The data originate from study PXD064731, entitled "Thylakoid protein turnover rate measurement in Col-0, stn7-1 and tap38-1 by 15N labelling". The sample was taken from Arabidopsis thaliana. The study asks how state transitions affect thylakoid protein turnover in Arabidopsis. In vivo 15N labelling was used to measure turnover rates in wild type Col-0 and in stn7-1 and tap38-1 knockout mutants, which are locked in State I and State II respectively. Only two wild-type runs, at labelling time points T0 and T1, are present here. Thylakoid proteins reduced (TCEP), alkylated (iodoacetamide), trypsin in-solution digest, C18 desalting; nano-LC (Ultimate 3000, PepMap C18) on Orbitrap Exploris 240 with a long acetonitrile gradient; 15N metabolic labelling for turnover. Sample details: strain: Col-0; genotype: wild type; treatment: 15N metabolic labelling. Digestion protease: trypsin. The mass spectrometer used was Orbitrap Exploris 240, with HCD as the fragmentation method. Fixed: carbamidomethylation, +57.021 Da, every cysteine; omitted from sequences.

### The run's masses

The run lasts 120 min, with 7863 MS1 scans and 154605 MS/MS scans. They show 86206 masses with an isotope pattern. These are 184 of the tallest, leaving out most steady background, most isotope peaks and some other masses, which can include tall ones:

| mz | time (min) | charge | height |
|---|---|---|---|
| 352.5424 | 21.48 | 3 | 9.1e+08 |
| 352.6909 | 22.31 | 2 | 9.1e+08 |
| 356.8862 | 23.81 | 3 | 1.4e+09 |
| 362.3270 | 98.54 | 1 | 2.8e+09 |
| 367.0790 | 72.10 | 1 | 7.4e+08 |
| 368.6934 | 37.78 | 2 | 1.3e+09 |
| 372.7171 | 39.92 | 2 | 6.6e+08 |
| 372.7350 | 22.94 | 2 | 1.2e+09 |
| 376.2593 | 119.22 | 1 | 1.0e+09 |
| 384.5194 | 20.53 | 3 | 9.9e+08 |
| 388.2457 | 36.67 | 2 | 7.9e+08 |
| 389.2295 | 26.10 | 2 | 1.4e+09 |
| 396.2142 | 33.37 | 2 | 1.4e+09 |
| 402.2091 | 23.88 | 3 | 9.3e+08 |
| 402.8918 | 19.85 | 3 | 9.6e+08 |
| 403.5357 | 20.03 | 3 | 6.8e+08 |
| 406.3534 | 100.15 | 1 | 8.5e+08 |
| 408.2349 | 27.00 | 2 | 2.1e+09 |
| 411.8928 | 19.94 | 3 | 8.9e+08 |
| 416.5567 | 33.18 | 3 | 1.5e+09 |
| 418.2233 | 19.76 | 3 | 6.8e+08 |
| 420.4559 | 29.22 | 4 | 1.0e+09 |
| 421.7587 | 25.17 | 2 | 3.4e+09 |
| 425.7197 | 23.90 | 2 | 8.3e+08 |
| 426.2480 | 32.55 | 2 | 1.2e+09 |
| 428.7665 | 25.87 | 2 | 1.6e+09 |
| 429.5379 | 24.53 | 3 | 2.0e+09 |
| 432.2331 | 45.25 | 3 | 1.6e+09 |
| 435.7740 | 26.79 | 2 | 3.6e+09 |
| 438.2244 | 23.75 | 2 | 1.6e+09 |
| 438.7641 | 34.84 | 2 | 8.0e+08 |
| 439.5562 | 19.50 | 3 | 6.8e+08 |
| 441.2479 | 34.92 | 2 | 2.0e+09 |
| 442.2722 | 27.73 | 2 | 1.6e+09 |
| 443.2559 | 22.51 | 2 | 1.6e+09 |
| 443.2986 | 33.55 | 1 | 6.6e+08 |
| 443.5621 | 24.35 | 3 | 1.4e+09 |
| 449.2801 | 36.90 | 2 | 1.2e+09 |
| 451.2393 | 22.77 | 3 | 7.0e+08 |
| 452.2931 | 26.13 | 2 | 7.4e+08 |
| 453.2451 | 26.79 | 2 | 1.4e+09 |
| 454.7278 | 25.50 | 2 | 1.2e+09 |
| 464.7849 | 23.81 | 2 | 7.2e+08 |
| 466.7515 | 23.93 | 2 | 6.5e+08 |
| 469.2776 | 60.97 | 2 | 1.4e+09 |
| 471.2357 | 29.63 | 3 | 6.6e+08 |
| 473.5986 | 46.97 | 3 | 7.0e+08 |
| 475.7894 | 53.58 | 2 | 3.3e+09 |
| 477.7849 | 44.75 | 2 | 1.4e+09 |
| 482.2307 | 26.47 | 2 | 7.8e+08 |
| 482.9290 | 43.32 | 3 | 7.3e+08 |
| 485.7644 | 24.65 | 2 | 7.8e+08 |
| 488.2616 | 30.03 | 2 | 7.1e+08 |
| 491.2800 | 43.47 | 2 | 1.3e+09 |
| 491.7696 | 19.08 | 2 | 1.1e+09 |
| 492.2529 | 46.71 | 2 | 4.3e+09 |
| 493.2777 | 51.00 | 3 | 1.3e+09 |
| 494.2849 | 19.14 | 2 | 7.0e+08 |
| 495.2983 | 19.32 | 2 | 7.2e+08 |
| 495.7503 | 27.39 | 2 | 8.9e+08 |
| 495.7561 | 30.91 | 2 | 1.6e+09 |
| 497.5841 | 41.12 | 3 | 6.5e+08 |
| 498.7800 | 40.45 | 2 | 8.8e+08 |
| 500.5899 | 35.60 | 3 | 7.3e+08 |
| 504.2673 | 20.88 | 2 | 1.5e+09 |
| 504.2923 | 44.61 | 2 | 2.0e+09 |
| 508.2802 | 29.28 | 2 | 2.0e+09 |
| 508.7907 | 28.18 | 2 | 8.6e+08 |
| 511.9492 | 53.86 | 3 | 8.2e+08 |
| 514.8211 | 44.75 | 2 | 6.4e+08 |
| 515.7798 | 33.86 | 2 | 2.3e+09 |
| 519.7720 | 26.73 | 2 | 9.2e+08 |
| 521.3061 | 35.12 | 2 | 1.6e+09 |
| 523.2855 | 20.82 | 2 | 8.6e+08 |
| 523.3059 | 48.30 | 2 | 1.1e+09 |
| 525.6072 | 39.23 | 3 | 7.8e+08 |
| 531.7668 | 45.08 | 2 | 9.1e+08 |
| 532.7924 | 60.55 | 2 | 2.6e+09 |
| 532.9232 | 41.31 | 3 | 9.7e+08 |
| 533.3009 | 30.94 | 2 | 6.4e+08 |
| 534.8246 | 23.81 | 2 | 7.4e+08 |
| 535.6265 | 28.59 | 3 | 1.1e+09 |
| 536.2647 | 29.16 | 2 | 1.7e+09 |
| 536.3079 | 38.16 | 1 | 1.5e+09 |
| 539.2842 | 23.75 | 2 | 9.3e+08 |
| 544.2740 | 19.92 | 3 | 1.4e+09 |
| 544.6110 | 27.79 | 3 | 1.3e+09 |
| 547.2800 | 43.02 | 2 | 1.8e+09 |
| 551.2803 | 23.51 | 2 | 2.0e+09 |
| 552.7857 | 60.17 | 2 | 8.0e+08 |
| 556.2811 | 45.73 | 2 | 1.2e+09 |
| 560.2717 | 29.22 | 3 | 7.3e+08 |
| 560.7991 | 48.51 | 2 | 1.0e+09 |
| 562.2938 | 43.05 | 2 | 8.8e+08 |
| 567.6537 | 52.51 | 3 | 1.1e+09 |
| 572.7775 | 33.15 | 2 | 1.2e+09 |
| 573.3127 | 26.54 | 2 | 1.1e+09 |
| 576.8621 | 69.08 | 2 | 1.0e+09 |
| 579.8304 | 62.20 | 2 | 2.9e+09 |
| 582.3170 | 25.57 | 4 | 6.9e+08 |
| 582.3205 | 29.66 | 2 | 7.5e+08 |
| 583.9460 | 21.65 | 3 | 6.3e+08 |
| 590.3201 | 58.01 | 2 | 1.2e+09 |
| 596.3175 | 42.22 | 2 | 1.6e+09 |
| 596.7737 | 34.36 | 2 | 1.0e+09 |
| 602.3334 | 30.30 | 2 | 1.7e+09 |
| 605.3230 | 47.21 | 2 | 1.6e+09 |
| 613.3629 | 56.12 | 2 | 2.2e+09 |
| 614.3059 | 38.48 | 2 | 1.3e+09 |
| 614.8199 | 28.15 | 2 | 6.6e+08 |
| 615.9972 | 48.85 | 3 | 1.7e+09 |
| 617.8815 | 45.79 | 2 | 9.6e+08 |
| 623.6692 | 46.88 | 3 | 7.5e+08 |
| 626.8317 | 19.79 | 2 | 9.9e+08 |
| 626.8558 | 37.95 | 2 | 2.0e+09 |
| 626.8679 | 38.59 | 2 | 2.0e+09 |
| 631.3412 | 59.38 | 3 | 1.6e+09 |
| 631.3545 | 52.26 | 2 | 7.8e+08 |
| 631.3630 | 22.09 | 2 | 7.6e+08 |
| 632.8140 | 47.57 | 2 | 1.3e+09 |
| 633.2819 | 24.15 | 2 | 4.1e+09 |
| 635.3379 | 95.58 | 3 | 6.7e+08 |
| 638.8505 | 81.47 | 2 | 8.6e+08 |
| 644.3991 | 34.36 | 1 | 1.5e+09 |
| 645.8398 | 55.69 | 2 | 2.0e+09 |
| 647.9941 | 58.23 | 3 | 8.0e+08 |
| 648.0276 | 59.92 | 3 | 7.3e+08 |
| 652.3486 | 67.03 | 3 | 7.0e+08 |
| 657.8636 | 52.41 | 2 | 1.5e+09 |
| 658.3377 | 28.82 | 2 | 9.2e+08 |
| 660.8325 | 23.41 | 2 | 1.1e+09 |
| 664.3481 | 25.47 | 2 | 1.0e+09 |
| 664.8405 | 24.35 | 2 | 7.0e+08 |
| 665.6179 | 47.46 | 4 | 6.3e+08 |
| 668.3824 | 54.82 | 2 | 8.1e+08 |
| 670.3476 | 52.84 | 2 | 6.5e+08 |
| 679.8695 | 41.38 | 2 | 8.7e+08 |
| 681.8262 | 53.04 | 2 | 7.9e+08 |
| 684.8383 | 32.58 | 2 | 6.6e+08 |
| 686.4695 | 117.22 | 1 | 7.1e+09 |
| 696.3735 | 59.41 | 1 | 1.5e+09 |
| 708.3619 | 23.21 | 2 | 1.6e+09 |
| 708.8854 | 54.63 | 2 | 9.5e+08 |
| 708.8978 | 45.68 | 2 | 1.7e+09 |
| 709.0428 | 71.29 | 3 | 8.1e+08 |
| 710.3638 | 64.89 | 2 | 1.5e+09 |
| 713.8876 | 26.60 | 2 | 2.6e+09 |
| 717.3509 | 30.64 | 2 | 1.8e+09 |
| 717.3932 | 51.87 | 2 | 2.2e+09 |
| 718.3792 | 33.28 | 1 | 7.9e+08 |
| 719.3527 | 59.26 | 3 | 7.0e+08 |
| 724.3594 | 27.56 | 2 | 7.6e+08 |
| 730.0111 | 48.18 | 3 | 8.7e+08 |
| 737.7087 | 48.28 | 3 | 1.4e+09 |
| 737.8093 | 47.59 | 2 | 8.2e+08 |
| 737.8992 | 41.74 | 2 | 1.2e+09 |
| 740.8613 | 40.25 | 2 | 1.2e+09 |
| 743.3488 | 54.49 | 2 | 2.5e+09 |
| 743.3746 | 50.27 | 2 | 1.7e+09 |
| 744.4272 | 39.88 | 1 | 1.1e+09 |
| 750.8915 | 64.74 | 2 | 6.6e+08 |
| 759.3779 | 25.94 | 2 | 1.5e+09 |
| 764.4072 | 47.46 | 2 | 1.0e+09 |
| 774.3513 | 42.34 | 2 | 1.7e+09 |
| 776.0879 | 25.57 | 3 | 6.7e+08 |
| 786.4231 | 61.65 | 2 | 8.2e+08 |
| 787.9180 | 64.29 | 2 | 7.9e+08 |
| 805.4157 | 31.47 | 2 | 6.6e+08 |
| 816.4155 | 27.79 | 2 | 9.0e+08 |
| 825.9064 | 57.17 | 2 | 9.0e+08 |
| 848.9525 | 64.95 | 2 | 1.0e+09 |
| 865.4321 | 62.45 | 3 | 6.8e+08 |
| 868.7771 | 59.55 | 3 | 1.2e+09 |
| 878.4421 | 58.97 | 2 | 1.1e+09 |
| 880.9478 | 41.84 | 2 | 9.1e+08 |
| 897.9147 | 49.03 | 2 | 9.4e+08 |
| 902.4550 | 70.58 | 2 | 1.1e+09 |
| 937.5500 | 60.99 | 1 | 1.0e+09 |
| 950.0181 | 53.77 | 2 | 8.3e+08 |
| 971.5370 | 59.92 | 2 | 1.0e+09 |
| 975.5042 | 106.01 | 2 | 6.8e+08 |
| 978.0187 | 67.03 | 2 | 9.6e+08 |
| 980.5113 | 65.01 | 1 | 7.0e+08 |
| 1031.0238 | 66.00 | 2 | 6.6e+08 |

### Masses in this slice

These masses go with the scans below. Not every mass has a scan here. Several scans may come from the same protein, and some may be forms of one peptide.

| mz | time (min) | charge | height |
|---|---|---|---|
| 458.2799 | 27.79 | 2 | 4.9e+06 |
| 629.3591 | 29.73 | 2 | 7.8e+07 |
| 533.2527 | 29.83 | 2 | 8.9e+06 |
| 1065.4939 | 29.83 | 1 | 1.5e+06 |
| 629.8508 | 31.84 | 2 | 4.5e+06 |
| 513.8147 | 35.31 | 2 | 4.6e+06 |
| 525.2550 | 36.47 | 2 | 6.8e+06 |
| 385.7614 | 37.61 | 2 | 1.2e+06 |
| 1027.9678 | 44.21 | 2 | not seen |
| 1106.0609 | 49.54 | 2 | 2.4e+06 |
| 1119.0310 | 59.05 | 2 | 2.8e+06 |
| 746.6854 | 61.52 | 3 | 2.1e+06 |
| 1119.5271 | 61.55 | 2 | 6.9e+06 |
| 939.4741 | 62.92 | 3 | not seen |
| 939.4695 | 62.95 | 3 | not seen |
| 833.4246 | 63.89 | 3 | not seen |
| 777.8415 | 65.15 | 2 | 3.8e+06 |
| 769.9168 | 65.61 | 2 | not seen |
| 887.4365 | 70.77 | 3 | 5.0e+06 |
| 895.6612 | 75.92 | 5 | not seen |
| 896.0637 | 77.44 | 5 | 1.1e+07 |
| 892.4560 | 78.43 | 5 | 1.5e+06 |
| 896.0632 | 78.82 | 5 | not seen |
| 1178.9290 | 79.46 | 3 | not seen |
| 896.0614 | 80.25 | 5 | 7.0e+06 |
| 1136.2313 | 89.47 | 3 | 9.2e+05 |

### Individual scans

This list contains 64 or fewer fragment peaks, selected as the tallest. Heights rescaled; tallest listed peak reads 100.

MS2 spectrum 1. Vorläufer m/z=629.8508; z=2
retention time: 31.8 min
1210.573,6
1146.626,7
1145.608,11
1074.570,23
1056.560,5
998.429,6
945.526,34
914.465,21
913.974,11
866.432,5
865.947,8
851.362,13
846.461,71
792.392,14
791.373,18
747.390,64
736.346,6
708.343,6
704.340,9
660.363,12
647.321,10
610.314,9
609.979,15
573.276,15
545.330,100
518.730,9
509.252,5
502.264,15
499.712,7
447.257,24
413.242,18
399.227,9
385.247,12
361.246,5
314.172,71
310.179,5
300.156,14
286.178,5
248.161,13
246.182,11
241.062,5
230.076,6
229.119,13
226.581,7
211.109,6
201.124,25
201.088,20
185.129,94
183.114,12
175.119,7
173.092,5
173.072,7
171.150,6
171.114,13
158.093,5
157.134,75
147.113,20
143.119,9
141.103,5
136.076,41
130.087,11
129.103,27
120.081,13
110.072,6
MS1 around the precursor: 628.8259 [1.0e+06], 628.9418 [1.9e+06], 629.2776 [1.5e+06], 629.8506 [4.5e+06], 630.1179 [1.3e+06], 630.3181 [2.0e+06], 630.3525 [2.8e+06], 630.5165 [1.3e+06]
Assignments: 129.103 = y1-H2O; 130.087 = y1-NH3; 147.113 = y1; 157.134 = a2; 173.092 = int. AQ[Deamidated]-CO; 183.114 = int. SL-H2O; 185.129 = b2; 201.088 = int. AQ[Deamidated]; 201.124 = int. SL; 229.119 = int. Q[Deamidated]V; 248.161 = y2; 286.178 = a3; 300.156 = int. AQ[Deamidated]V; 314.172 = b3; 361.246 = y3; 385.247 = a4; 399.227 = int. AQ[Deamidated]VV; 413.242 = b4; 545.330 = y5; 660.363 = y6; 747.390 = y7; 846.461 = y8; 945.526 = y9; 1056.560 = y10-H2O; 1074.570 = y10; 1145.608 = y11
Shortlist: {"LAQ[Deamidated]VVSDPSLTK": "confident"}
Source protein: Protochlorophyllide reductase B, chloroplastic (PORB, P21218)

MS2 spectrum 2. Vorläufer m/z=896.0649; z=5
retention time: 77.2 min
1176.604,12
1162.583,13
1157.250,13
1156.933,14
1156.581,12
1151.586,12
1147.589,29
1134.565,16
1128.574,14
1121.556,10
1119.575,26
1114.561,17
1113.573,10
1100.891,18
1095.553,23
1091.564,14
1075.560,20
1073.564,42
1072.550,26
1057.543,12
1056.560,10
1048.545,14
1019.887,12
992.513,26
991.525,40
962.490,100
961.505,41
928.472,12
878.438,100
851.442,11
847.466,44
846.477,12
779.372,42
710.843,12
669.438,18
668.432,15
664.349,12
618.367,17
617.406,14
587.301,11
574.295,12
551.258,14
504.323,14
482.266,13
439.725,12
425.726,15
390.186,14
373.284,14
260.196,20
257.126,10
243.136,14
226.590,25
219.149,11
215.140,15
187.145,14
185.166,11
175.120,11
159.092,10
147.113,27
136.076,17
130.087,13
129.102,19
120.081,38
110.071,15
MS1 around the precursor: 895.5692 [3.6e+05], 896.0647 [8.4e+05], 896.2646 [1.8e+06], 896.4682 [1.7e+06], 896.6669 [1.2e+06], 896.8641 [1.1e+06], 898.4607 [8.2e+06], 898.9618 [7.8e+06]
Assignments: 110.071 = imm(H); 120.081 = imm(F); 129.102 = y1-H2O; 130.087 = y1-NH3; 147.113 = y1; 187.145 = y3²⁺; 215.140 = int. IT; 243.136 = int. LE; 257.126 = int. NAA; 260.196 = y2; 373.284 = y3; 390.186 = b7²⁺; 439.725 = b8²⁺; 504.323 = y4; 551.258 = b5; 617.406 = y5; 664.349 = b6; 710.843 = b13²⁺; 779.372 = b7; 846.477 = y7; 878.438 = b8; 961.505 = y8; 991.525 = b9; 1100.891 = b30³⁺; 1119.575 = parent⁴⁺; 1134.565 = b31³⁺
Shortlist: {"LGEHNIDVLEGNEQFINAAKIITHPNFNGNTLDNDIMLIK at M+1": "doubtful", "LGEHNIDVLEGNEQFINAAKIITHPNFNGNTLDN[Deamidated]DIMLIK": "doubtful", "LGEHNIDVLEGNEQFINAAKIITHPNFN[Deamidated]GNTLDNDIMLIK": "doubtful"}
Source protein: Trypsin (P00761, Sus scrofa), a common contaminant, if the peptide is right

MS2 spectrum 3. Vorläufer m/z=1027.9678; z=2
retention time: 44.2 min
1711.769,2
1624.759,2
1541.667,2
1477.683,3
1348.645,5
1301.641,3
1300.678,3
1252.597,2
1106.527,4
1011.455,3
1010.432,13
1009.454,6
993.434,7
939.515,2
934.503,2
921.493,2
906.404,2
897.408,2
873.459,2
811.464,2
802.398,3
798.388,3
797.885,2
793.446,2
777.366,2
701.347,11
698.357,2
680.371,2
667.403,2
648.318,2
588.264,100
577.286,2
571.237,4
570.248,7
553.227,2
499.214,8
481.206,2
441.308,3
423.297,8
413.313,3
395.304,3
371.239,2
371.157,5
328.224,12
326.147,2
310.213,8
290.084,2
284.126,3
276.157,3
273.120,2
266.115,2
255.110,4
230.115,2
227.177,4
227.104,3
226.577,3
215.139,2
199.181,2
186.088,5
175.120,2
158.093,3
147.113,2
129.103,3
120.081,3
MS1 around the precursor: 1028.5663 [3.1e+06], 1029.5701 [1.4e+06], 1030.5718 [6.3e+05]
Assignments: 120.081 = imm(F); 129.103 = y1-H2O; 147.113 = y1; 158.093 = a2; 186.088 = b2; 255.110 = b3-H2O; 273.120 = b3; 276.157 = y2; 326.147 = b4-H2O; 577.286 = y5; 648.318 = y6; 777.366 = y7; 906.404 = y8; 993.434 = y9; 1106.527 = y10; 1348.645 = y12; 1477.683 = y13; 1624.759 = y14; 1711.769 = y15
Shortlist: {"NASASFENQLSEEASDVEK": "confident"}
Source protein: Protochlorophyllide reductase B, chloroplastic (PORB, P21218)

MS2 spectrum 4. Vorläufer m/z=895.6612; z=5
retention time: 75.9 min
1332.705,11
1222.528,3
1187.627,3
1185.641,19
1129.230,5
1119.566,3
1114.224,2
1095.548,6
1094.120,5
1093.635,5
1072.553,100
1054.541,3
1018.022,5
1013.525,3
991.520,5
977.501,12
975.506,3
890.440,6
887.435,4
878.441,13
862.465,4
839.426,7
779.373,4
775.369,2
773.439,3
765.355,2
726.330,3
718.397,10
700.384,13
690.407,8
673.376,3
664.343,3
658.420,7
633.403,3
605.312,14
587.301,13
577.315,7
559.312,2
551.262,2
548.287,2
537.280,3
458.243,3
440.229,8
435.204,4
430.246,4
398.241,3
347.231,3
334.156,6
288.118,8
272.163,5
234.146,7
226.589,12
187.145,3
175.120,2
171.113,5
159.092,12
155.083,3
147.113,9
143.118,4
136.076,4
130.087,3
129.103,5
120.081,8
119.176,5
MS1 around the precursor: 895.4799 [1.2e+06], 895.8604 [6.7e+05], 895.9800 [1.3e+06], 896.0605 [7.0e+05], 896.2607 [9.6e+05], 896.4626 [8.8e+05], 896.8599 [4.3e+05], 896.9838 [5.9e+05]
Assignments: -
Shortlist: unidentified

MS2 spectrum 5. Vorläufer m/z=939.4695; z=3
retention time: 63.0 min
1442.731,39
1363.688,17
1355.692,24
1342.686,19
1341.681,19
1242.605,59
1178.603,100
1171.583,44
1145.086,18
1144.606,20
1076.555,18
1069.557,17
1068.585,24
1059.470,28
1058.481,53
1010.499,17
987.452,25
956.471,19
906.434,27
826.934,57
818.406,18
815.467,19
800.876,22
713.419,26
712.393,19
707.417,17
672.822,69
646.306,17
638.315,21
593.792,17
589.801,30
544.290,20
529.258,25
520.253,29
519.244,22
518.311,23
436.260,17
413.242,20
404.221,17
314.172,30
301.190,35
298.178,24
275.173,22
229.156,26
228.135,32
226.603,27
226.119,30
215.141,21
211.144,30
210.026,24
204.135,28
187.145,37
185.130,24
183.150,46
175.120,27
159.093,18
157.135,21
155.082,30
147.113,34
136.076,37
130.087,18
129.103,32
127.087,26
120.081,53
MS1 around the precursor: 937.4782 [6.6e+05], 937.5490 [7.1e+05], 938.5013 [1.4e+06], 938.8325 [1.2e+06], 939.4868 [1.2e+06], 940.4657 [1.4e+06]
Assignments: 120.081 = imm(F); 136.076 = imm(Y); 175.120 = y1; 413.242 = a3; 520.253 = b9-H2O²⁺; 529.258 = b9²⁺; 589.801 = y11²⁺; 593.792 = b10-H2O²⁺; 638.315 = b11²⁺; 672.822 = b12-H2O²⁺; 956.471 = b8; 1178.603 = y11; 1341.681 = y12; 1342.686 = y12 13C
Shortlist: {"RFHEETGVTFASLYPGCIASTGLFR": "fairly confident"}
Source protein: Protochlorophyllide reductase B, chloroplastic (PORB, P21218)

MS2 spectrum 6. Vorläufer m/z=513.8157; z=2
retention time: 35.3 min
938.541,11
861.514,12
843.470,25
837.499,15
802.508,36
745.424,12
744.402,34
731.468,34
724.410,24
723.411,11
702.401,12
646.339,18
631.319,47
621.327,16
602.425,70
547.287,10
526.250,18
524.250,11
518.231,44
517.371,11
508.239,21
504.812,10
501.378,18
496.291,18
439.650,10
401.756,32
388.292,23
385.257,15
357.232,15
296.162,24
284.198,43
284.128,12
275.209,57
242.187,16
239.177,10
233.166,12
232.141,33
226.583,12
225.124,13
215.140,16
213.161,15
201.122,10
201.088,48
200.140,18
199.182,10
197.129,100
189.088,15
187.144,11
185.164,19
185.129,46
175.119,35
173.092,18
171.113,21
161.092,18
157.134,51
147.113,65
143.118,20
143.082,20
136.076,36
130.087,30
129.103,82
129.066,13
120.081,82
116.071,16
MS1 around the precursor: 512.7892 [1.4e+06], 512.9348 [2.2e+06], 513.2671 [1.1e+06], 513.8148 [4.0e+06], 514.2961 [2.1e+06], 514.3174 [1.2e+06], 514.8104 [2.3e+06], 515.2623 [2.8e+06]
Assignments: 129.103 = y1-H2O; 130.087 = y1-NH3; 147.113 = y1; 197.129 = a2; 225.124 = b2; 275.209 = y2; 296.162 = b3; 357.232 = y6-H2O²⁺; 388.292 = y3; 401.756 = y7²⁺; 501.378 = y4; 504.812 = parent-H2O²⁺; 508.239 = b5-H2O; 526.250 = b5; 602.425 = y5; 621.327 = b6-H2O; 731.468 = y6; 802.508 = y7
Shortlist: {"[Gln->pyro-Glu]-QIAETLIKK": "confident"}
Source protein: PsbP-like protein 1, chloroplastic (PPL1, P82538)

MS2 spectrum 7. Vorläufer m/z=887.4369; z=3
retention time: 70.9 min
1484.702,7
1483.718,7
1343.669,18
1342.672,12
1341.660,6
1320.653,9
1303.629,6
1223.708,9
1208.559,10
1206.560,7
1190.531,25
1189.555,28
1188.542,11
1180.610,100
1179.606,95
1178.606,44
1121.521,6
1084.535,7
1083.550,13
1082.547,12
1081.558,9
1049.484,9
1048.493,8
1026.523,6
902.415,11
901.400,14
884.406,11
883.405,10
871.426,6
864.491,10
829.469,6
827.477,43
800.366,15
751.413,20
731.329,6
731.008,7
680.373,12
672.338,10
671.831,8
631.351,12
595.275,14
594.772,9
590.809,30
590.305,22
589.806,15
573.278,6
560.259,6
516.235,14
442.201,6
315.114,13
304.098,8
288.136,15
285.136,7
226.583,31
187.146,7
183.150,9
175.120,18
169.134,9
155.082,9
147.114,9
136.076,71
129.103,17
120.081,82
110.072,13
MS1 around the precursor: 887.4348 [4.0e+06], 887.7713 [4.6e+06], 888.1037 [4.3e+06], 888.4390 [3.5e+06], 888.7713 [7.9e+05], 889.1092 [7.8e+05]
Relative to scan 5, the neutral mass is about 156.10 Da lighter. Recurring here: that scan's y1, y11, y11²⁺ and y12. Moved by the same mass, divided by the ion's charge: scan 5's b8 to 800.366 (b7 here), b11²⁺ to 560.259 (b10²⁺ here).
Assignments: 110.072 = imm(H); 120.081 = imm(F); 136.076 = imm(Y); 175.120 = y1; 285.136 = b2; 315.114 = int. PGC; 442.201 = b8-H2O²⁺; 560.259 = b10²⁺; 589.806 = y11²⁺; 594.772 = b11-H2O²⁺; 680.373 = y6; 751.413 = y7; 800.366 = b7; 864.491 = y8; 871.426 = y16-H2O²⁺; 883.405 = b8-H2O; 901.400 = b8; 1048.493 = b9; 1081.558 = y10; 1178.606 = y11; 1188.542 = b11-H2O; 1206.560 = b11; 1341.660 = y12
Shortlist: {"FHEETGVTFASLYPGCIASTGLFR": "confident"}
Source protein: Protochlorophyllide reductase B, chloroplastic (PORB, P21218)

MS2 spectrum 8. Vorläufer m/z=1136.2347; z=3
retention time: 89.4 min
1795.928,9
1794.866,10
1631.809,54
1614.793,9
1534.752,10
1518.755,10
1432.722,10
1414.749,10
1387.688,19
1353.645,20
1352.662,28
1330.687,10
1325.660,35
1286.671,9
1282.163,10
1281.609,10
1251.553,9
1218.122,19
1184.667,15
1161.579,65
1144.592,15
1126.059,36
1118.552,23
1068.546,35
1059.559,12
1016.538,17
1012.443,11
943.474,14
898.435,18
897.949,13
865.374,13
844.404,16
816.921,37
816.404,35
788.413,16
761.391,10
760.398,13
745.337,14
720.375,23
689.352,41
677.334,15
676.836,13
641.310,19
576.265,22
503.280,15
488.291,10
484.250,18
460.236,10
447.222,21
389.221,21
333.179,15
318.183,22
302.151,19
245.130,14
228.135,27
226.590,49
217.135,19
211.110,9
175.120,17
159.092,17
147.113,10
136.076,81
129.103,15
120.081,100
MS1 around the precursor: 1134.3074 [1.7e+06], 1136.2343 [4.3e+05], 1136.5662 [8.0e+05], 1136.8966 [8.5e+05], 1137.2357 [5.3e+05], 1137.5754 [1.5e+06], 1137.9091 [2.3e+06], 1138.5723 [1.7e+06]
Assignments: 120.081 = imm(F); 129.103 = y1-H2O; 136.076 = imm(Y); 147.113 = y1; 159.092 = imm(W); 217.135 = int. PF-CO; 245.130 = int. PF; 302.151 = int. PFG; 318.183 = b3; 389.221 = b4; 447.222 = y4; 488.291 = b5; 576.265 = y5; 641.310 = b12²⁺; 676.836 = b13²⁺; 677.334 = b13²⁺ 13C; 689.352 = y6; 745.337 = int. PFGWQE; 788.413 = y7; 816.404 = y14²⁺; 897.949 = y15²⁺; 1016.538 = y9; 1118.552 = b11; 1144.592 = y10; 1281.609 = b12; 1330.687 = y11; 1352.662 = b13; 1387.688 = y12; 1534.752 = y13; 1614.793 = y14-NH3; 1631.809 = y14; 1794.866 = y15
Shortlist: {"GFLAVSDNKDAYAFLYPFGWQEVVIEGQDK": "confident"}
Source protein: PsbP-like protein 1, chloroplastic (PPL1, P82538)

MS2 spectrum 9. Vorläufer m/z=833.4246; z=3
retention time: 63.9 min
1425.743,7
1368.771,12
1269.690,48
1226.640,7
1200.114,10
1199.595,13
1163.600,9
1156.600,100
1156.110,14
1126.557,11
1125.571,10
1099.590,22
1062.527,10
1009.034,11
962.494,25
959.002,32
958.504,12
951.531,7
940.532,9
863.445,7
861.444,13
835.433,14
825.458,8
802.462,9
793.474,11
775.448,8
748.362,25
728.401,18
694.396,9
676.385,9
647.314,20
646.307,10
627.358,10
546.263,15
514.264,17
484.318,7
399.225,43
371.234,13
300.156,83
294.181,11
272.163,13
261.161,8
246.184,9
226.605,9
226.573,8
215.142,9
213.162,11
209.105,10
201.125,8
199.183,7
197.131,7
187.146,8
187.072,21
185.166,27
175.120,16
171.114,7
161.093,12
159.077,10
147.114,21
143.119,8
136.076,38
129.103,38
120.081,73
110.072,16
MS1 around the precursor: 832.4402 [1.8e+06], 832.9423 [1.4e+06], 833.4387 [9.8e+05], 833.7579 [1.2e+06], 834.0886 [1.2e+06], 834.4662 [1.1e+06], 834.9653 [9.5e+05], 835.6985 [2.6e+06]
Assignments: 110.072 = imm(H); 120.081 = imm(F); 136.076 = imm(Y); 175.120 = y1; 209.105 = b2; 272.163 = int. LGT; 546.263 = y5; 647.314 = y6; 676.385 = b7-H2O; 694.396 = b7; 748.362 = y7; 775.448 = b8-H2O; 793.474 = b8; 861.444 = y8; 940.532 = b9; 962.494 = y9; 1125.571 = y10; 1226.640 = b12
Shortlist: {"HALGTITVFN[Deamidated]GNFYTLTTGANER": "tentative", "HALGTITVFNGNFYTLTTGANER at M+1": "tentative", "HALGTITVFNGN[Deamidated]FYTLTTGANER": "doubtful"}
Source protein: PsbP-like protein 1, chloroplastic (PPL1, P82538)

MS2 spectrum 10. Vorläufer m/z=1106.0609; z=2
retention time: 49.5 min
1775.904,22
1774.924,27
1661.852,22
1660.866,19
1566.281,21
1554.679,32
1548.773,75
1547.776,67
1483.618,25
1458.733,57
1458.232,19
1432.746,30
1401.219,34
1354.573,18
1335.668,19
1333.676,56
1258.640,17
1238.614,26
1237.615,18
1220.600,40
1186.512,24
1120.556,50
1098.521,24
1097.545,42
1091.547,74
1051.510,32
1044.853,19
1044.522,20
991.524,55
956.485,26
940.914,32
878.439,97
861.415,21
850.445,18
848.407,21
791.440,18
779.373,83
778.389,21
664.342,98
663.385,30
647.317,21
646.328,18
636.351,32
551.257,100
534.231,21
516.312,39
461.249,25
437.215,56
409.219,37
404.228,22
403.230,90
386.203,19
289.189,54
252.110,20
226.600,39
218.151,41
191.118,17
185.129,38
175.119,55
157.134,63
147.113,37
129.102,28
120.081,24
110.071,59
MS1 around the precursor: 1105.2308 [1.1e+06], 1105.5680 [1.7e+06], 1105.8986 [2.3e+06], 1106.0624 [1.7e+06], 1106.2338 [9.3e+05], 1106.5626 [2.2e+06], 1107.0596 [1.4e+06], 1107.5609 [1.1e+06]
Assignments: 110.071 = imm(H); 120.081 = imm(F); 129.102 = y1-H2O; 147.113 = y1; 218.151 = y2; 252.110 = int. HN; 289.189 = y3; 386.203 = y4-NH3; 403.230 = y4; 409.219 = a4; 437.215 = b4; 516.312 = y5; 534.231 = b5-NH3; 551.257 = b5; 636.351 = a6; 646.328 = b12²⁺; 647.317 = b6-NH3; 663.385 = y6; 664.342 = b6; 779.373 = b7; 791.440 = y7; 848.407 = b15²⁺; 850.445 = a8; 861.415 = b8-NH3; 878.439 = b8; 956.485 = y17²⁺; 991.524 = b9; 1091.547 = y10; 1097.545 = parent-NH3²⁺; 1120.556 = b10; 1220.600 = y11; 1333.676 = y12; 1432.746 = y13; 1547.776 = y14; 1548.773 = y14 13C; 1660.866 = y15; 1774.924 = y16
Shortlist: {"LGEHNIDVLEGNEQFINAAK": "confident"}
Source protein: Trypsin (P00761, Sus scrofa), a common contaminant

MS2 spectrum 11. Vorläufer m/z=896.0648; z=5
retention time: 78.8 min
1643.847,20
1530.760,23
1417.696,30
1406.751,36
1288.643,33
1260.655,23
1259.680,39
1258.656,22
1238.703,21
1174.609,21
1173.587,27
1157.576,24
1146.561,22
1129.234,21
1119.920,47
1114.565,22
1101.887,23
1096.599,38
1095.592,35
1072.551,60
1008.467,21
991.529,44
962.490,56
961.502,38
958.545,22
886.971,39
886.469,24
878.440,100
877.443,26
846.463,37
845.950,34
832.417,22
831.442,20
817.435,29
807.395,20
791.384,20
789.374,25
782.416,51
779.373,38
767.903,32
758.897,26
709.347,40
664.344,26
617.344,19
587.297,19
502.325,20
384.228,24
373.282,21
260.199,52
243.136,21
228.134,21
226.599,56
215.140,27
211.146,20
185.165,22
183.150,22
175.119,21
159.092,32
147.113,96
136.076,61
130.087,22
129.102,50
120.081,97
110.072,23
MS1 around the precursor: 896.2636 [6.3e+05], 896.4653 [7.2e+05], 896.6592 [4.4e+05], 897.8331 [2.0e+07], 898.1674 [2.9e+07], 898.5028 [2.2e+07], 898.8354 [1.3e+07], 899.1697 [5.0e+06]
Assignments: 110.072 = imm(H); 120.081 = imm(F); 129.102 = y1-H2O; 130.087 = y1-NH3; 147.113 = y1; 260.199 = y2; 373.282 = y3; 664.344 = b6; 779.373 = b7; 846.463 = y7; 878.440 = b8; 886.469 = b24³⁺; 961.502 = y8; 991.529 = b9; 1260.655 = b23²⁺
Shortlist: {"LGEHNIDVLEGNEQFINAAKIITHPNFNGNTLDNDIMLIK at M+1": "tentative", "LGEHNIDVLEGNEQFINAAKIITHPNFN[Deamidated]GNTLDNDIMLIK": "doubtful", "LGEHNIDVLEGNEQFINAAKIITHPNFNGNTLDN[Deamidated]DIMLIK": "doubtful"}
Source protein: Trypsin (P00761, Sus scrofa), a common contaminant, if the peptide is right

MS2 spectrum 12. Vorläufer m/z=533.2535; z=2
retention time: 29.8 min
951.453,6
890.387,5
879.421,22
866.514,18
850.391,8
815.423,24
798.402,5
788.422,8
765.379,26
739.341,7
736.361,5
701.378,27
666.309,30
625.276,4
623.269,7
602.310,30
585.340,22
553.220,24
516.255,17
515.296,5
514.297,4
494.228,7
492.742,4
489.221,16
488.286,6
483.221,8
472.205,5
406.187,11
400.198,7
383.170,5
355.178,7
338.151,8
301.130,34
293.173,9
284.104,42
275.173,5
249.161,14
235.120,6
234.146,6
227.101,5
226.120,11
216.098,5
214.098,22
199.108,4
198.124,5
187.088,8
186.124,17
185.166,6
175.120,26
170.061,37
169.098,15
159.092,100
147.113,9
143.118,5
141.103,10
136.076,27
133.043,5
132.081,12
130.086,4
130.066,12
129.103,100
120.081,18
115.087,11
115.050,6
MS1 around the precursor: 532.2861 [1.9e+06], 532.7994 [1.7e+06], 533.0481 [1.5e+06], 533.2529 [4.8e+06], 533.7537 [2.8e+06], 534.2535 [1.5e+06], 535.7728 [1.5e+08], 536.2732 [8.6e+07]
Assignments: 133.043 = imm(C(cam)); 159.092 = imm(W); 175.120 = y1; 284.104 = b2-NH3; 301.130 = b2; 383.170 = b3-NH3; 400.198 = b3; 406.187 = y3; 553.220 = y4; 602.310 = y5-CH4SO; 666.309 = y5; 701.378 = y6-CH4SO; 765.379 = y6; 815.423 = y7-CH4SO; 879.421 = y7
Shortlist: {"WNVIM[Oxidation]ACR": "confident"}
Source protein: Protochlorophyllide reductase B, chloroplastic (PORB, P21218)

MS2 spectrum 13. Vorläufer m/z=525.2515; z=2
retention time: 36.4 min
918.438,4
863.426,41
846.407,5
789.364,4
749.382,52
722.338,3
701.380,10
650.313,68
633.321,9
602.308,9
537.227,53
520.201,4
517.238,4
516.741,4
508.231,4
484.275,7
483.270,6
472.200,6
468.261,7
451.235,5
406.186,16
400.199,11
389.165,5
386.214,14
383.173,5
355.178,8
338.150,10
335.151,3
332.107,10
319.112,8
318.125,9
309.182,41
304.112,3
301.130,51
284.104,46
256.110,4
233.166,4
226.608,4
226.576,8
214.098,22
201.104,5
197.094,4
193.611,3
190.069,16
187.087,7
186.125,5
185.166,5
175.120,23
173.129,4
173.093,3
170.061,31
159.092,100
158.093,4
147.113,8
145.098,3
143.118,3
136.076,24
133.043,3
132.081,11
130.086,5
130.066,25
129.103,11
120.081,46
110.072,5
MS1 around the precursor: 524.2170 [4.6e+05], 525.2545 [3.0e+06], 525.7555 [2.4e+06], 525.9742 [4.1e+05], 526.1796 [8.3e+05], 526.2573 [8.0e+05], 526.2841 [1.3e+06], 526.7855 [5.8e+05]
Compared with scan 12, the neutral mass is about 16.00 Da lighter. Recurring here: scan 12's b2, b3, y1 and y3. Shifted by that mass: scan 12's y4 to 537.227, y5 to 650.313, y6 to 749.382, y7 to 863.426.
Assignments: 133.043 = imm(C(cam)); 158.093 = y1-NH3; 159.092 = imm(W); 175.120 = y1; 284.104 = b2-NH3; 301.130 = b2; 318.125 = y2-NH3; 335.151 = y2; 383.173 = b3-NH3; 389.165 = y3-NH3; 400.199 = b3; 406.186 = y3; 516.741 = parent-NH3²⁺; 517.238 = parent-NH3²⁺ 13C; 520.201 = y4-NH3; 537.227 = y4; 650.313 = y5; 749.382 = y6; 863.426 = y7
Shortlist: {"WNVIMACR": "fairly confident"}
Source protein: Protochlorophyllide reductase B, chloroplastic (PORB, P21218)

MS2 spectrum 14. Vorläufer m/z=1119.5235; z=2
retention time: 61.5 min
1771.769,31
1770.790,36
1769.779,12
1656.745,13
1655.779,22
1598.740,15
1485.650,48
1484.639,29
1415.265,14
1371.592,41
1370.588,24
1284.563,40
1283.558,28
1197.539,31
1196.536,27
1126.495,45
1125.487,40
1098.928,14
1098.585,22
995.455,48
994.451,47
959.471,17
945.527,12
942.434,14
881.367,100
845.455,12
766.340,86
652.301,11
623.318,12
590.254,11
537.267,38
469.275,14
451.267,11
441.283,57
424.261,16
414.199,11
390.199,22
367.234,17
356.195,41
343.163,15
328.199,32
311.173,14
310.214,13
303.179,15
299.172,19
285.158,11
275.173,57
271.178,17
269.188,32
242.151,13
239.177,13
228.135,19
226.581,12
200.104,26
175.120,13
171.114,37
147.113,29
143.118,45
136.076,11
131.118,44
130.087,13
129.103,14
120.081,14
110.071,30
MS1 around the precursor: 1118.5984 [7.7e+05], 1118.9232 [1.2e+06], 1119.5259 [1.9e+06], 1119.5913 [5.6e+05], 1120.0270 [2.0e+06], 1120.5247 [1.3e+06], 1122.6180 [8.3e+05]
Assignments: 120.081 = imm(F); 129.103 = y1-H2O; 130.087 = y1-NH3; 143.118 = a2; 147.113 = y1; 171.114 = b2; 228.135 = int. LN; 242.151 = b3; 271.178 = a4; 275.173 = y3; 285.158 = int. GLN; 299.172 = b4; 328.199 = a5; 343.163 = int. GGLN[Deamidated]; 356.195 = b5; 390.199 = y4; 441.283 = a6; 451.267 = b6-H2O; 469.275 = b6; 537.267 = y5; 590.254 = y12-NH3²⁺; 623.318 = b8-H2O; 652.301 = y6; 766.340 = y8; 881.367 = y9; 994.451 = y10; 995.455 = y10 13C; 1125.487 = y11; 1126.495 = y11 13C; 1196.536 = y12; 1197.539 = y12 13C; 1283.558 = y13; 1284.563 = y13 13C; 1370.588 = y14; 1484.639 = y15; 1485.650 = y15 13C; 1769.779 = y18
Shortlist: {"GLAGGLN[Deamidated]GLNSSAMIDGGDFDGAK": "fairly confident"}
Source protein: Protochlorophyllide reductase B, chloroplastic (PORB, P21218)

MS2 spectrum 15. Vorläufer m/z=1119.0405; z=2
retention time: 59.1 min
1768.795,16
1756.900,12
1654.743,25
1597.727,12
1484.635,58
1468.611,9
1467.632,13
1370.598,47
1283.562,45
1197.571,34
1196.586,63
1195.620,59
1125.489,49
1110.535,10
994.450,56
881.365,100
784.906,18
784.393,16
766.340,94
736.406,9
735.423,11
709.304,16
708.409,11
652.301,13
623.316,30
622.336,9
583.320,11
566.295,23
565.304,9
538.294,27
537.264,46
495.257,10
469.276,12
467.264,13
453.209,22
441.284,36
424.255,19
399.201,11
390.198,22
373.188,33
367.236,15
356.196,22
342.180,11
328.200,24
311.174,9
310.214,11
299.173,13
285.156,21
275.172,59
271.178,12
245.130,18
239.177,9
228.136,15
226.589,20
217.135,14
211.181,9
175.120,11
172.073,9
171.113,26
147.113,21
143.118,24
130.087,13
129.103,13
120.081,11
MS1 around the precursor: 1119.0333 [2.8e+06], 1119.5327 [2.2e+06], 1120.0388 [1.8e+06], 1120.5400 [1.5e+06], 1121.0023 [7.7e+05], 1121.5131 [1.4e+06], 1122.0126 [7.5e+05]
Relative to scan 14, this peptide measures about 0.97 Da lighter. The peaks in common include that scan's y6, y8, y9, y10, y11, y13, y14 and y15. Moved by the same mass: that scan's y18 to 1768.795.
Assignments: 120.081 = imm(F); 129.103 = y1-H2O; 130.087 = y1-NH3; 143.118 = a2; 147.113 = y1; 171.113 = b2; 172.073 = int. NG; 228.136 = int. LN; 245.130 = int. MI; 271.178 = a4; 275.172 = y3; 285.156 = int. GLN; 299.173 = b4; 328.200 = a5; 342.180 = int. GGLN; 356.196 = b5; 390.198 = y4; 399.201 = int. NGLN; 441.284 = a6; 469.276 = b6; 537.264 = y5; 565.304 = b7-H2O; 566.295 = b7-NH3; 583.320 = b7; 622.336 = b8-H2O; 623.316 = b8-NH3; 652.301 = y6; 709.304 = y7; 735.423 = b9-H2O; 736.406 = b9-NH3; 766.340 = y8; 881.365 = y9; 994.450 = y10; 1110.535 = parent-NH3²⁺; 1125.489 = y11; 1283.562 = y13; 1370.598 = y14; 1467.632 = y15-NH3; 1484.635 = y15; 1597.727 = y16; 1654.743 = y17; 1768.795 = y18
Shortlist: {"GLAGGLNGLNSSAMIDGGDFDGAK": "confident"}
Source protein: Protochlorophyllide reductase B, chloroplastic (PORB, P21218)

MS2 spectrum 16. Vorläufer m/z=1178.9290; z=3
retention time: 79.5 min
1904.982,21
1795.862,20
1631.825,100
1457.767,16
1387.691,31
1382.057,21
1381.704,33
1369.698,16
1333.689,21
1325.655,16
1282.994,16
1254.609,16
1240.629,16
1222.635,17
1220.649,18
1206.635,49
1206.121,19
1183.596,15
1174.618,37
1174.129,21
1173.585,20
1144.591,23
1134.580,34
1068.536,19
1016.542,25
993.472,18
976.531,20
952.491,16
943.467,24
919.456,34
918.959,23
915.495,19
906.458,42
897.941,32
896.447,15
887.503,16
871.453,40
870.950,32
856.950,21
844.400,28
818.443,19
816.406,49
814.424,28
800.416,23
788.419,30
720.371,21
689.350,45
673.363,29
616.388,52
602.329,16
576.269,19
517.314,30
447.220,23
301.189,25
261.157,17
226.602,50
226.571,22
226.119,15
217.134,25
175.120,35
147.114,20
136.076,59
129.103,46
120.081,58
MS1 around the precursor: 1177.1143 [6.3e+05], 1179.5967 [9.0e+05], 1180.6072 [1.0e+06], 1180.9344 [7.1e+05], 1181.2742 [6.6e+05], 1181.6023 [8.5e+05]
Against scan 8, this peptide measures about 128.08 Da heavier. Shared peaks include scan 8's y6, y7, y9, y10, y12, y14, y14²⁺ and y15²⁺. Shifted by that mass: that scan's b4 to 517.314 (b5 here), b5 to 616.388 (b6 here).
Assignments: 120.081 = imm(F); 129.103 = y1-H2O; 136.076 = imm(Y); 147.114 = y1; 447.220 = y4; 517.314 = b5; 576.269 = y5; 616.388 = b6; 689.350 = y6; 788.419 = y7; 814.424 = b15²⁺; 816.406 = y14²⁺; 818.443 = b8; 870.950 = b16²⁺; 871.453 = b16²⁺ 13C; 887.503 = y8; 897.941 = y15²⁺; 943.467 = b17-H2O²⁺; 952.491 = b17²⁺; 1016.542 = y9; 1144.591 = y10; 1369.698 = y12-H2O; 1387.691 = y12; 1631.825 = y14
Shortlist: {"KGFLAVSDNKDAYAFLYPFGWQEVVIEGQDK": "fairly confident"}
Source protein: PsbP-like protein 1, chloroplastic (PPL1, P82538)

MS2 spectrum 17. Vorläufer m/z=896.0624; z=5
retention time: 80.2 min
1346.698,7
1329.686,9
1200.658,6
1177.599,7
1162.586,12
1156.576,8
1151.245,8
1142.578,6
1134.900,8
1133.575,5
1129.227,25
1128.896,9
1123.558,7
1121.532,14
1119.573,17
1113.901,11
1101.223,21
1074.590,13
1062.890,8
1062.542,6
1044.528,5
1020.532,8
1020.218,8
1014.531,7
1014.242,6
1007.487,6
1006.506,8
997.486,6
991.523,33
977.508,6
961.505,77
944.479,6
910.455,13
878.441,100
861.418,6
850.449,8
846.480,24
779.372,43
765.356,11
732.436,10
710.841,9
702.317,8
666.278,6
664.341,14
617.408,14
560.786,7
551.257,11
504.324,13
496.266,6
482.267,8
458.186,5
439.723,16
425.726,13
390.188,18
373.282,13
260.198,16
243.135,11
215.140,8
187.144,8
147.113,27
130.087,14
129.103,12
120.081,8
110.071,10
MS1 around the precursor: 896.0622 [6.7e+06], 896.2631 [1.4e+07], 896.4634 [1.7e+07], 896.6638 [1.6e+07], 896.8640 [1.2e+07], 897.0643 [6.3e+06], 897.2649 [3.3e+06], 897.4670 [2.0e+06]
Relative to scan 10, this peptide measures about 2265.17 Da heavier. Shared peaks include that scan's b5, b6, b7, b8, b9 and y1.
Assignments: 110.071 = imm(H); 120.081 = imm(F); 129.103 = y1-H2O; 130.087 = y1-NH3; 147.113 = y1; 187.144 = y3²⁺; 215.140 = int. IT; 243.135 = int. LE; 260.198 = y2; 373.282 = y3; 390.188 = b7²⁺; 439.723 = b8²⁺; 458.186 = int. LDND; 496.266 = b9²⁺; 504.324 = y4; 551.257 = b5; 560.786 = b10²⁺; 617.408 = y5; 664.341 = b6; 710.841 = b13²⁺; 732.436 = y6; 779.372 = b7; 846.480 = y7; 850.449 = a8; 861.418 = b8-NH3; 878.441 = b8; 910.455 = y16²⁺; 944.479 = y8-NH3; 961.505 = y8; 991.523 = b9; 997.486 = b18²⁺; 1062.542 = y28³⁺; 1074.590 = y9; 1101.223 = b30³⁺; 1119.573 = y30³⁺; 1133.575 = y20-H2O²⁺; 1134.900 = b31³⁺; 1162.586 = y31³⁺; 1177.599 = b11; 1329.686 = y12-NH3; 1346.698 = y12
Shortlist: {"LGEHNIDVLEGNEQFINAAKIITHPNFN[Deamidated]GNTLDNDIMLIK": "leaning", "LGEHNIDVLEGNEQFINAAKIITHPN[Deamidated]FNGNTLDNDIMLIK": "doubtful"}
Same sequence; the site is what is uncertain.
Source protein: Trypsin (P00761, Sus scrofa), a common contaminant

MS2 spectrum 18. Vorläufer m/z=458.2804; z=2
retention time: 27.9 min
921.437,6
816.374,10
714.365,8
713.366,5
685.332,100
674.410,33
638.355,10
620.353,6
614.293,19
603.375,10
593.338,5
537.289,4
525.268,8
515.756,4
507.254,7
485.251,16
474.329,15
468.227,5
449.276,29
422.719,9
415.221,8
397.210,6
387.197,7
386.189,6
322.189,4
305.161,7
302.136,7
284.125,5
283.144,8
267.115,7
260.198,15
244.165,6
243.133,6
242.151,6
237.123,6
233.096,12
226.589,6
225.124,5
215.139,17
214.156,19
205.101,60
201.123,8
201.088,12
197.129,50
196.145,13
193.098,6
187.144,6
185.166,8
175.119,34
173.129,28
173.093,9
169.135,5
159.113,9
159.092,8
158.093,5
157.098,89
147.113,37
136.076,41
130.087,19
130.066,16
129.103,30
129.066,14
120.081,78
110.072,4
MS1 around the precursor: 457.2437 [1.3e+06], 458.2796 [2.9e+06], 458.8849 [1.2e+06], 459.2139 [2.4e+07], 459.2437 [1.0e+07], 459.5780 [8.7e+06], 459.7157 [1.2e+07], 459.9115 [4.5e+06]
Assignments: 129.103 = y1-H2O; 130.087 = y1-NH3; 147.113 = y1; 214.156 = a2; 225.124 = b2-NH3; 242.151 = b2; 260.198 = y2; 449.276 = parent-H2O²⁺; 474.329 = y4; 525.268 = b5-H2O; 603.375 = y5; 638.355 = b6-H2O; 674.410 = y6
Shortlist: {"QIAETLIK": "confident"}
Source protein: PsbP-like protein 1, chloroplastic (PPL1, P82538)

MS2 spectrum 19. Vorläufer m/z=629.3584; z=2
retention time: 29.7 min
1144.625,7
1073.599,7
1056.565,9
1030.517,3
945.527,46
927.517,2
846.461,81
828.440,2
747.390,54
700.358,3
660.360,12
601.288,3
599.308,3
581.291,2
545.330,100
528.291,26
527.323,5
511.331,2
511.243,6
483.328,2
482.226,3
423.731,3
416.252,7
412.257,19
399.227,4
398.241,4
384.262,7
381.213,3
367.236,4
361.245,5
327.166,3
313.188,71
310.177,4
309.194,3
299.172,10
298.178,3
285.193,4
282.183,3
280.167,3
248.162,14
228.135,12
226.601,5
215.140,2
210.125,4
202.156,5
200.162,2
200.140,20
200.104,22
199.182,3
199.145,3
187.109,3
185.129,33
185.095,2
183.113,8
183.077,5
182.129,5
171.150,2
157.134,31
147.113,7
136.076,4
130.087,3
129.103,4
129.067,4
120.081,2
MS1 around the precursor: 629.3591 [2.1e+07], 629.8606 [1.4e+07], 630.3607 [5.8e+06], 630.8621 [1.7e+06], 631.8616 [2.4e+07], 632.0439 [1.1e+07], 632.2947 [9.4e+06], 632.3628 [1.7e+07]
Relative to scan 1, the neutral mass is about 0.98 Da lighter. The peaks in common include scan 1's y1, y2, y3, y5, y6, y7, y8 and y9. Moved by the same mass: scan 1's b3 to 313.188, b4 to 412.257, y10 to 1073.599, y11 to 1144.625.
Assignments: 129.103 = y1-H2O; 130.087 = y1-NH3; 147.113 = y1; 157.134 = a2; 171.150 = int. VV-CO; 185.095 = int. PS; 185.129 = b2; 187.109 = int. VS; 199.145 = int. VV; 200.104 = int. AQ; 200.140 = int. QV-CO; 215.140 = int. LT; 228.135 = int. QV; 248.162 = y2; 280.167 = int. PSL-H2O; 285.193 = a3; 298.178 = int. PSL; 299.172 = int. AQV; 313.188 = b3; 361.245 = y3; 384.262 = a4; 398.241 = int. AQVV; 399.227 = int. PSLT; 412.257 = b4; 423.731 = y8²⁺; 483.328 = a5; 511.331 = b5; 527.323 = y5-H2O; 528.291 = y10-H2O²⁺; 545.330 = y5; 660.360 = y6; 747.390 = y7; 828.440 = y8-H2O; 846.461 = y8; 927.517 = y9-H2O; 945.527 = y9; 1056.565 = y10-NH3; 1073.599 = y10; 1144.625 = y11
Shortlist: {"LAQVVSDPSLTK": "confident"}
Source protein: Protochlorophyllide reductase B, chloroplastic (PORB, P21218)

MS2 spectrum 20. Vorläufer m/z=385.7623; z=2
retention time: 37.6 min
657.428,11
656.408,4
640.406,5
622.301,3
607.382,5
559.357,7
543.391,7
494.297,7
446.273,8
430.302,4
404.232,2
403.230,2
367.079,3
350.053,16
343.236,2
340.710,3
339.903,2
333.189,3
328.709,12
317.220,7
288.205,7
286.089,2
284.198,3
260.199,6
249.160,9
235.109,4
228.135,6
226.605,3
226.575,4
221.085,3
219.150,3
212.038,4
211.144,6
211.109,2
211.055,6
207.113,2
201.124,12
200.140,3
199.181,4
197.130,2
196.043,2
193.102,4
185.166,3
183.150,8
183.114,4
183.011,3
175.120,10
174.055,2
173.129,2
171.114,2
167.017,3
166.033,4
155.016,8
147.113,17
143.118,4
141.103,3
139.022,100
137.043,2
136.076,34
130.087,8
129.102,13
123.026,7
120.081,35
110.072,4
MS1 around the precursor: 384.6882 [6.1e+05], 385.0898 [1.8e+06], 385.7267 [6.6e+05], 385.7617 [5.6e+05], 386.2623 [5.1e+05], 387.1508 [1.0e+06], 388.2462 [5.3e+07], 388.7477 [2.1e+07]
Assignments: 129.102 = y1-H2O; 130.087 = y1-NH3; 147.113 = y1; 200.140 = a2; 211.109 = b2-NH3; 228.135 = b2; 260.199 = y2; 317.220 = y3; 430.302 = y4; 494.297 = b5-NH3; 543.391 = y5; 607.382 = b6-NH3; 640.406 = y6-NH3; 657.428 = y6
Shortlist: {"LNLIGIK": "leaning", "INILVAK": "doubtful"}
More than one peptide fits the precursor and some of the fragments.
Source protein: T-complex protein 1 subunit eta (CCT7, Q9SF16), if the peptide is right

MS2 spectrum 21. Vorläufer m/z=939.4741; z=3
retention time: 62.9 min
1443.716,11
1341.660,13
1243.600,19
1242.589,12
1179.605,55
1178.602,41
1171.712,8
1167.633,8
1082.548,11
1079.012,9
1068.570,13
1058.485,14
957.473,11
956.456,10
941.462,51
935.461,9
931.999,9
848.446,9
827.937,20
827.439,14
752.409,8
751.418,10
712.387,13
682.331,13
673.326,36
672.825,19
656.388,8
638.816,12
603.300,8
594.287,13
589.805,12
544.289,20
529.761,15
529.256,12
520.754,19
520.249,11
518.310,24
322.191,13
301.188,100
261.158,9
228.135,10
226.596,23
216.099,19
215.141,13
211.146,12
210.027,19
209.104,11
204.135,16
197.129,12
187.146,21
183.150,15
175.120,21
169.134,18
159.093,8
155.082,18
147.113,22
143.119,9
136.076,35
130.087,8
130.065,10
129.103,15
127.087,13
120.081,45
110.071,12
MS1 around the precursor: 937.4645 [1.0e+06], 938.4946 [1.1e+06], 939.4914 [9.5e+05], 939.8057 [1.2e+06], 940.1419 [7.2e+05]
The same precursor as scan 5 and at about the same time. Recurring here: scan 5's b8, b9²⁺, y1, y11, y11²⁺ and y12.
Assignments: 110.071 = imm(H); 120.081 = imm(F); 136.076 = imm(Y); 175.120 = y1; 322.191 = y2; 520.249 = b9-H2O²⁺; 529.256 = b9²⁺; 529.761 = b9²⁺ 13C; 589.805 = y11²⁺; 594.287 = b10-NH3²⁺; 672.825 = b12-H2O²⁺; 673.326 = b12-NH3²⁺; 751.418 = y7; 956.456 = b8; 1178.602 = y11; 1179.605 = y11 13C; 1341.660 = y12
Shortlist: {"RFHEETGVTFASLYPGCIASTGLFR": "fairly confident"}
Source protein: Protochlorophyllide reductase B, chloroplastic (PORB, P21218)

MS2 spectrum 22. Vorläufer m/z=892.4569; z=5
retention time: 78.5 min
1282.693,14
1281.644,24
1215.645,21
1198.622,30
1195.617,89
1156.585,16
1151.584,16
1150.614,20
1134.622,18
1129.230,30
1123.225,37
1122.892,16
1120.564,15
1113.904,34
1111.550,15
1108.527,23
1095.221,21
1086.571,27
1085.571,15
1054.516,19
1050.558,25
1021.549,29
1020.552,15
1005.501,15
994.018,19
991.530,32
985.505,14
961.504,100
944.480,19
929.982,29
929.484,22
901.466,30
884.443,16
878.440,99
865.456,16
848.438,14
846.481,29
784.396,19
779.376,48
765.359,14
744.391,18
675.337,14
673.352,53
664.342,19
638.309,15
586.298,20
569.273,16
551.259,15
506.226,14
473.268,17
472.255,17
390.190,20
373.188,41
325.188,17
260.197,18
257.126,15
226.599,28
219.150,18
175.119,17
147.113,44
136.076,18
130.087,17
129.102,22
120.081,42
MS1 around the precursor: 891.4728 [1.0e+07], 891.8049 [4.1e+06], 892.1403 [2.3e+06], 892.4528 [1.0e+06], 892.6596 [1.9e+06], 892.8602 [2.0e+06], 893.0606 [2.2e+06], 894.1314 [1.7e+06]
Assignments: 120.081 = imm(F); 129.102 = y1-H2O; 130.087 = y1-NH3; 147.113 = y1; 260.197 = y2; 390.190 = b7²⁺; 472.255 = y8-H2O²⁺; 551.259 = b5; 664.342 = b6; 779.376 = b7; 846.481 = y7; 878.440 = b8; 944.480 = y8-NH3; 961.504 = y8; 991.530 = b9; 1085.571 = y19²⁺; 1095.221 = b30³⁺; 1120.564 = b10; 1156.585 = y31³⁺
Shortlist: {"LGEHNIDVLEGNEQFIN[Ammonia-loss]AAKIITHPNFNGNTLDNDIMLIK": "doubtful", "LGEHNIDVLEGN[Ammonia-loss]EQFINAAKIITHPNFNGNTLDNDIMLIK": "doubtful", "LGEHNIDVLEGNEQFINAAKIITHPN[Ammonia-loss]FNGNTLDNDIMLIK": "doubtful", "LGEHNIDVLEGNEQFINAAKIITHPNFN[Ammonia-loss]GNTLDNDIMLIK": "doubtful"}
Same sequence; the site is what is uncertain.
Source protein: Trypsin (P00761, Sus scrofa), a common contaminant, if the peptide is right

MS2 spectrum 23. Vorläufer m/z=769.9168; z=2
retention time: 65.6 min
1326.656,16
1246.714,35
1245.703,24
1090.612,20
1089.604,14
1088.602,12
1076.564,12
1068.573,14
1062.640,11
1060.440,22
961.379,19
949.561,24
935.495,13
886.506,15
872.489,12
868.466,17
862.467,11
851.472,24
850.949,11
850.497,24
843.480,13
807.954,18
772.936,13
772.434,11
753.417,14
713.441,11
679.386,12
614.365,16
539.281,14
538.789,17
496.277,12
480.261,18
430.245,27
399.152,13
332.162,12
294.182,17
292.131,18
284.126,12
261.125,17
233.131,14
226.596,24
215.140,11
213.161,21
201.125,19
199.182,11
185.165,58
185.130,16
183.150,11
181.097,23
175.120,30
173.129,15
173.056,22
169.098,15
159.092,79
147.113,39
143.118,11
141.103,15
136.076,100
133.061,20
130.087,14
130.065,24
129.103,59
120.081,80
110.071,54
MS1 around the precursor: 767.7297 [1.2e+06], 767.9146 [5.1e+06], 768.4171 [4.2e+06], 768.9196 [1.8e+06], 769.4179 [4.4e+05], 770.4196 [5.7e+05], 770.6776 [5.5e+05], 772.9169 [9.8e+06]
Assignments: 120.081 = imm(F); 129.103 = y1-H2O; 130.087 = y1-NH3; 147.113 = y1; 185.165 = a2; 213.161 = b2; 753.417 = y6; 868.466 = y7; 1068.573 = y9; 1326.656 = y11
Shortlist: {"IVEETVDQFFALK": "fairly confident"}
Source protein: Protein unc-13 homolog (PATROL1, Q8RX56)

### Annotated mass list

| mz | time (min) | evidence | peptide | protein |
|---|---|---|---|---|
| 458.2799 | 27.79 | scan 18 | QIAETLIK | PPL1 |
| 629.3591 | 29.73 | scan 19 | LAQVVSDPSLTK | PORB |
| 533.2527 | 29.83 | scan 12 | WNVIM[Oxidation]ACR | PORB |
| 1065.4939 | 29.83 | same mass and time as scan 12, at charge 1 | WNVIM[Oxidation]ACR | PORB |
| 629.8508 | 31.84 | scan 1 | LAQ[Deamidated]VVSDPSLTK | PORB |
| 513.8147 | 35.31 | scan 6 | [Gln->pyro-Glu]-QIAETLIKK | PPL1 |
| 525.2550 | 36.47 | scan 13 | WNVIMACR | PORB |
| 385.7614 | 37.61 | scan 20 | LNLIGIK (uncertain) | CCT7, if the peptide is right |
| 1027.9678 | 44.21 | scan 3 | NASASFENQLSEEASDVEK | PORB |
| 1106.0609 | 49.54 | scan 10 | LGEHNIDVLEGNEQFINAAK | Trypsin (P00761) of Sus scrofa, a contaminant |
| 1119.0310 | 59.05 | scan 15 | GLAGGLNGLNSSAMIDGGDFDGAK | PORB |
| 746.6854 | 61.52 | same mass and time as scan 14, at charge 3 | GLAGGLN[Deamidated]GLNSSAMIDGGDFDGAK | PORB |
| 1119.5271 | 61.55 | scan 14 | GLAGGLN[Deamidated]GLNSSAMIDGGDFDGAK | PORB |
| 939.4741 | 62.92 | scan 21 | RFHEETGVTFASLYPGCIASTGLFR | PORB |
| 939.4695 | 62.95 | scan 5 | RFHEETGVTFASLYPGCIASTGLFR | PORB |
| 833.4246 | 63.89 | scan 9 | HALGTITVFN[Deamidated]GNFYTLTTGANER (modification uncertain) | PPL1 |
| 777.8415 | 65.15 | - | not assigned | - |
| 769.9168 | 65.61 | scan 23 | IVEETVDQFFALK | PATROL1 |
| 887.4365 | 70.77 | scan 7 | FHEETGVTFASLYPGCIASTGLFR | PORB |
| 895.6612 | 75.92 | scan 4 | not assigned | - |
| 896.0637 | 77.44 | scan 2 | LGEHNIDVLEGNEQFINAAKIITHPNFNGNTLDNDIMLIK at M+1 (only a guess) | Trypsin (P00761) of Sus scrofa, a contaminant, if the peptide is right |
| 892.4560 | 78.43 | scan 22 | LGEHNIDVLEGNEQFIN[Ammonia-loss]AAKIITHPNFNGNTLDNDIMLIK (only a guess) | Trypsin (P00761) of Sus scrofa, a contaminant, if the peptide is right |
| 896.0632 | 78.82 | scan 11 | LGEHNIDVLEGNEQFINAAKIITHPNFNGNTLDNDIMLIK at M+1 (only a guess) | Trypsin (P00761) of Sus scrofa, a contaminant, if the peptide is right |
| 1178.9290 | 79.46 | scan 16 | KGFLAVSDNKDAYAFLYPFGWQEVVIEGQDK | PPL1 |
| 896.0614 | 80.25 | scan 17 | LGEHNIDVLEGNEQFINAAKIITHPNFN[Deamidated]GNTLDNDIMLIK (site uncertain) | Trypsin (P00761) of Sus scrofa, a contaminant |
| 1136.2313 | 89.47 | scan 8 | GFLAVSDNKDAYAFLYPFGWQEVVIEGQDK | PPL1 |

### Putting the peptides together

- Scans 1, 3, 5, 7, 12, 13, 14, 15, 19 and 21: 6 peptides of Protochlorophyllide reductase B, chloroplastic (PORB, P21218). These scans cover residues 114-121, 251-274, 293-317, 348-359 and 368-386 of its 401 residues.
- Scans 6, 8, 9, 16 and 18: 5 peptides of PsbP-like protein 1, chloroplastic (PPL1, P82538). These scans cover residues 79-109, 141-149 and 188-210 of its 230 residues.
- Scans 10 and 17: 2 peptides of Trypsin (P00761, Sus scrofa), a common contaminant. These scans cover residues 58-97 of its 231 residues. Scans 2, 11 and 22 may belong here too.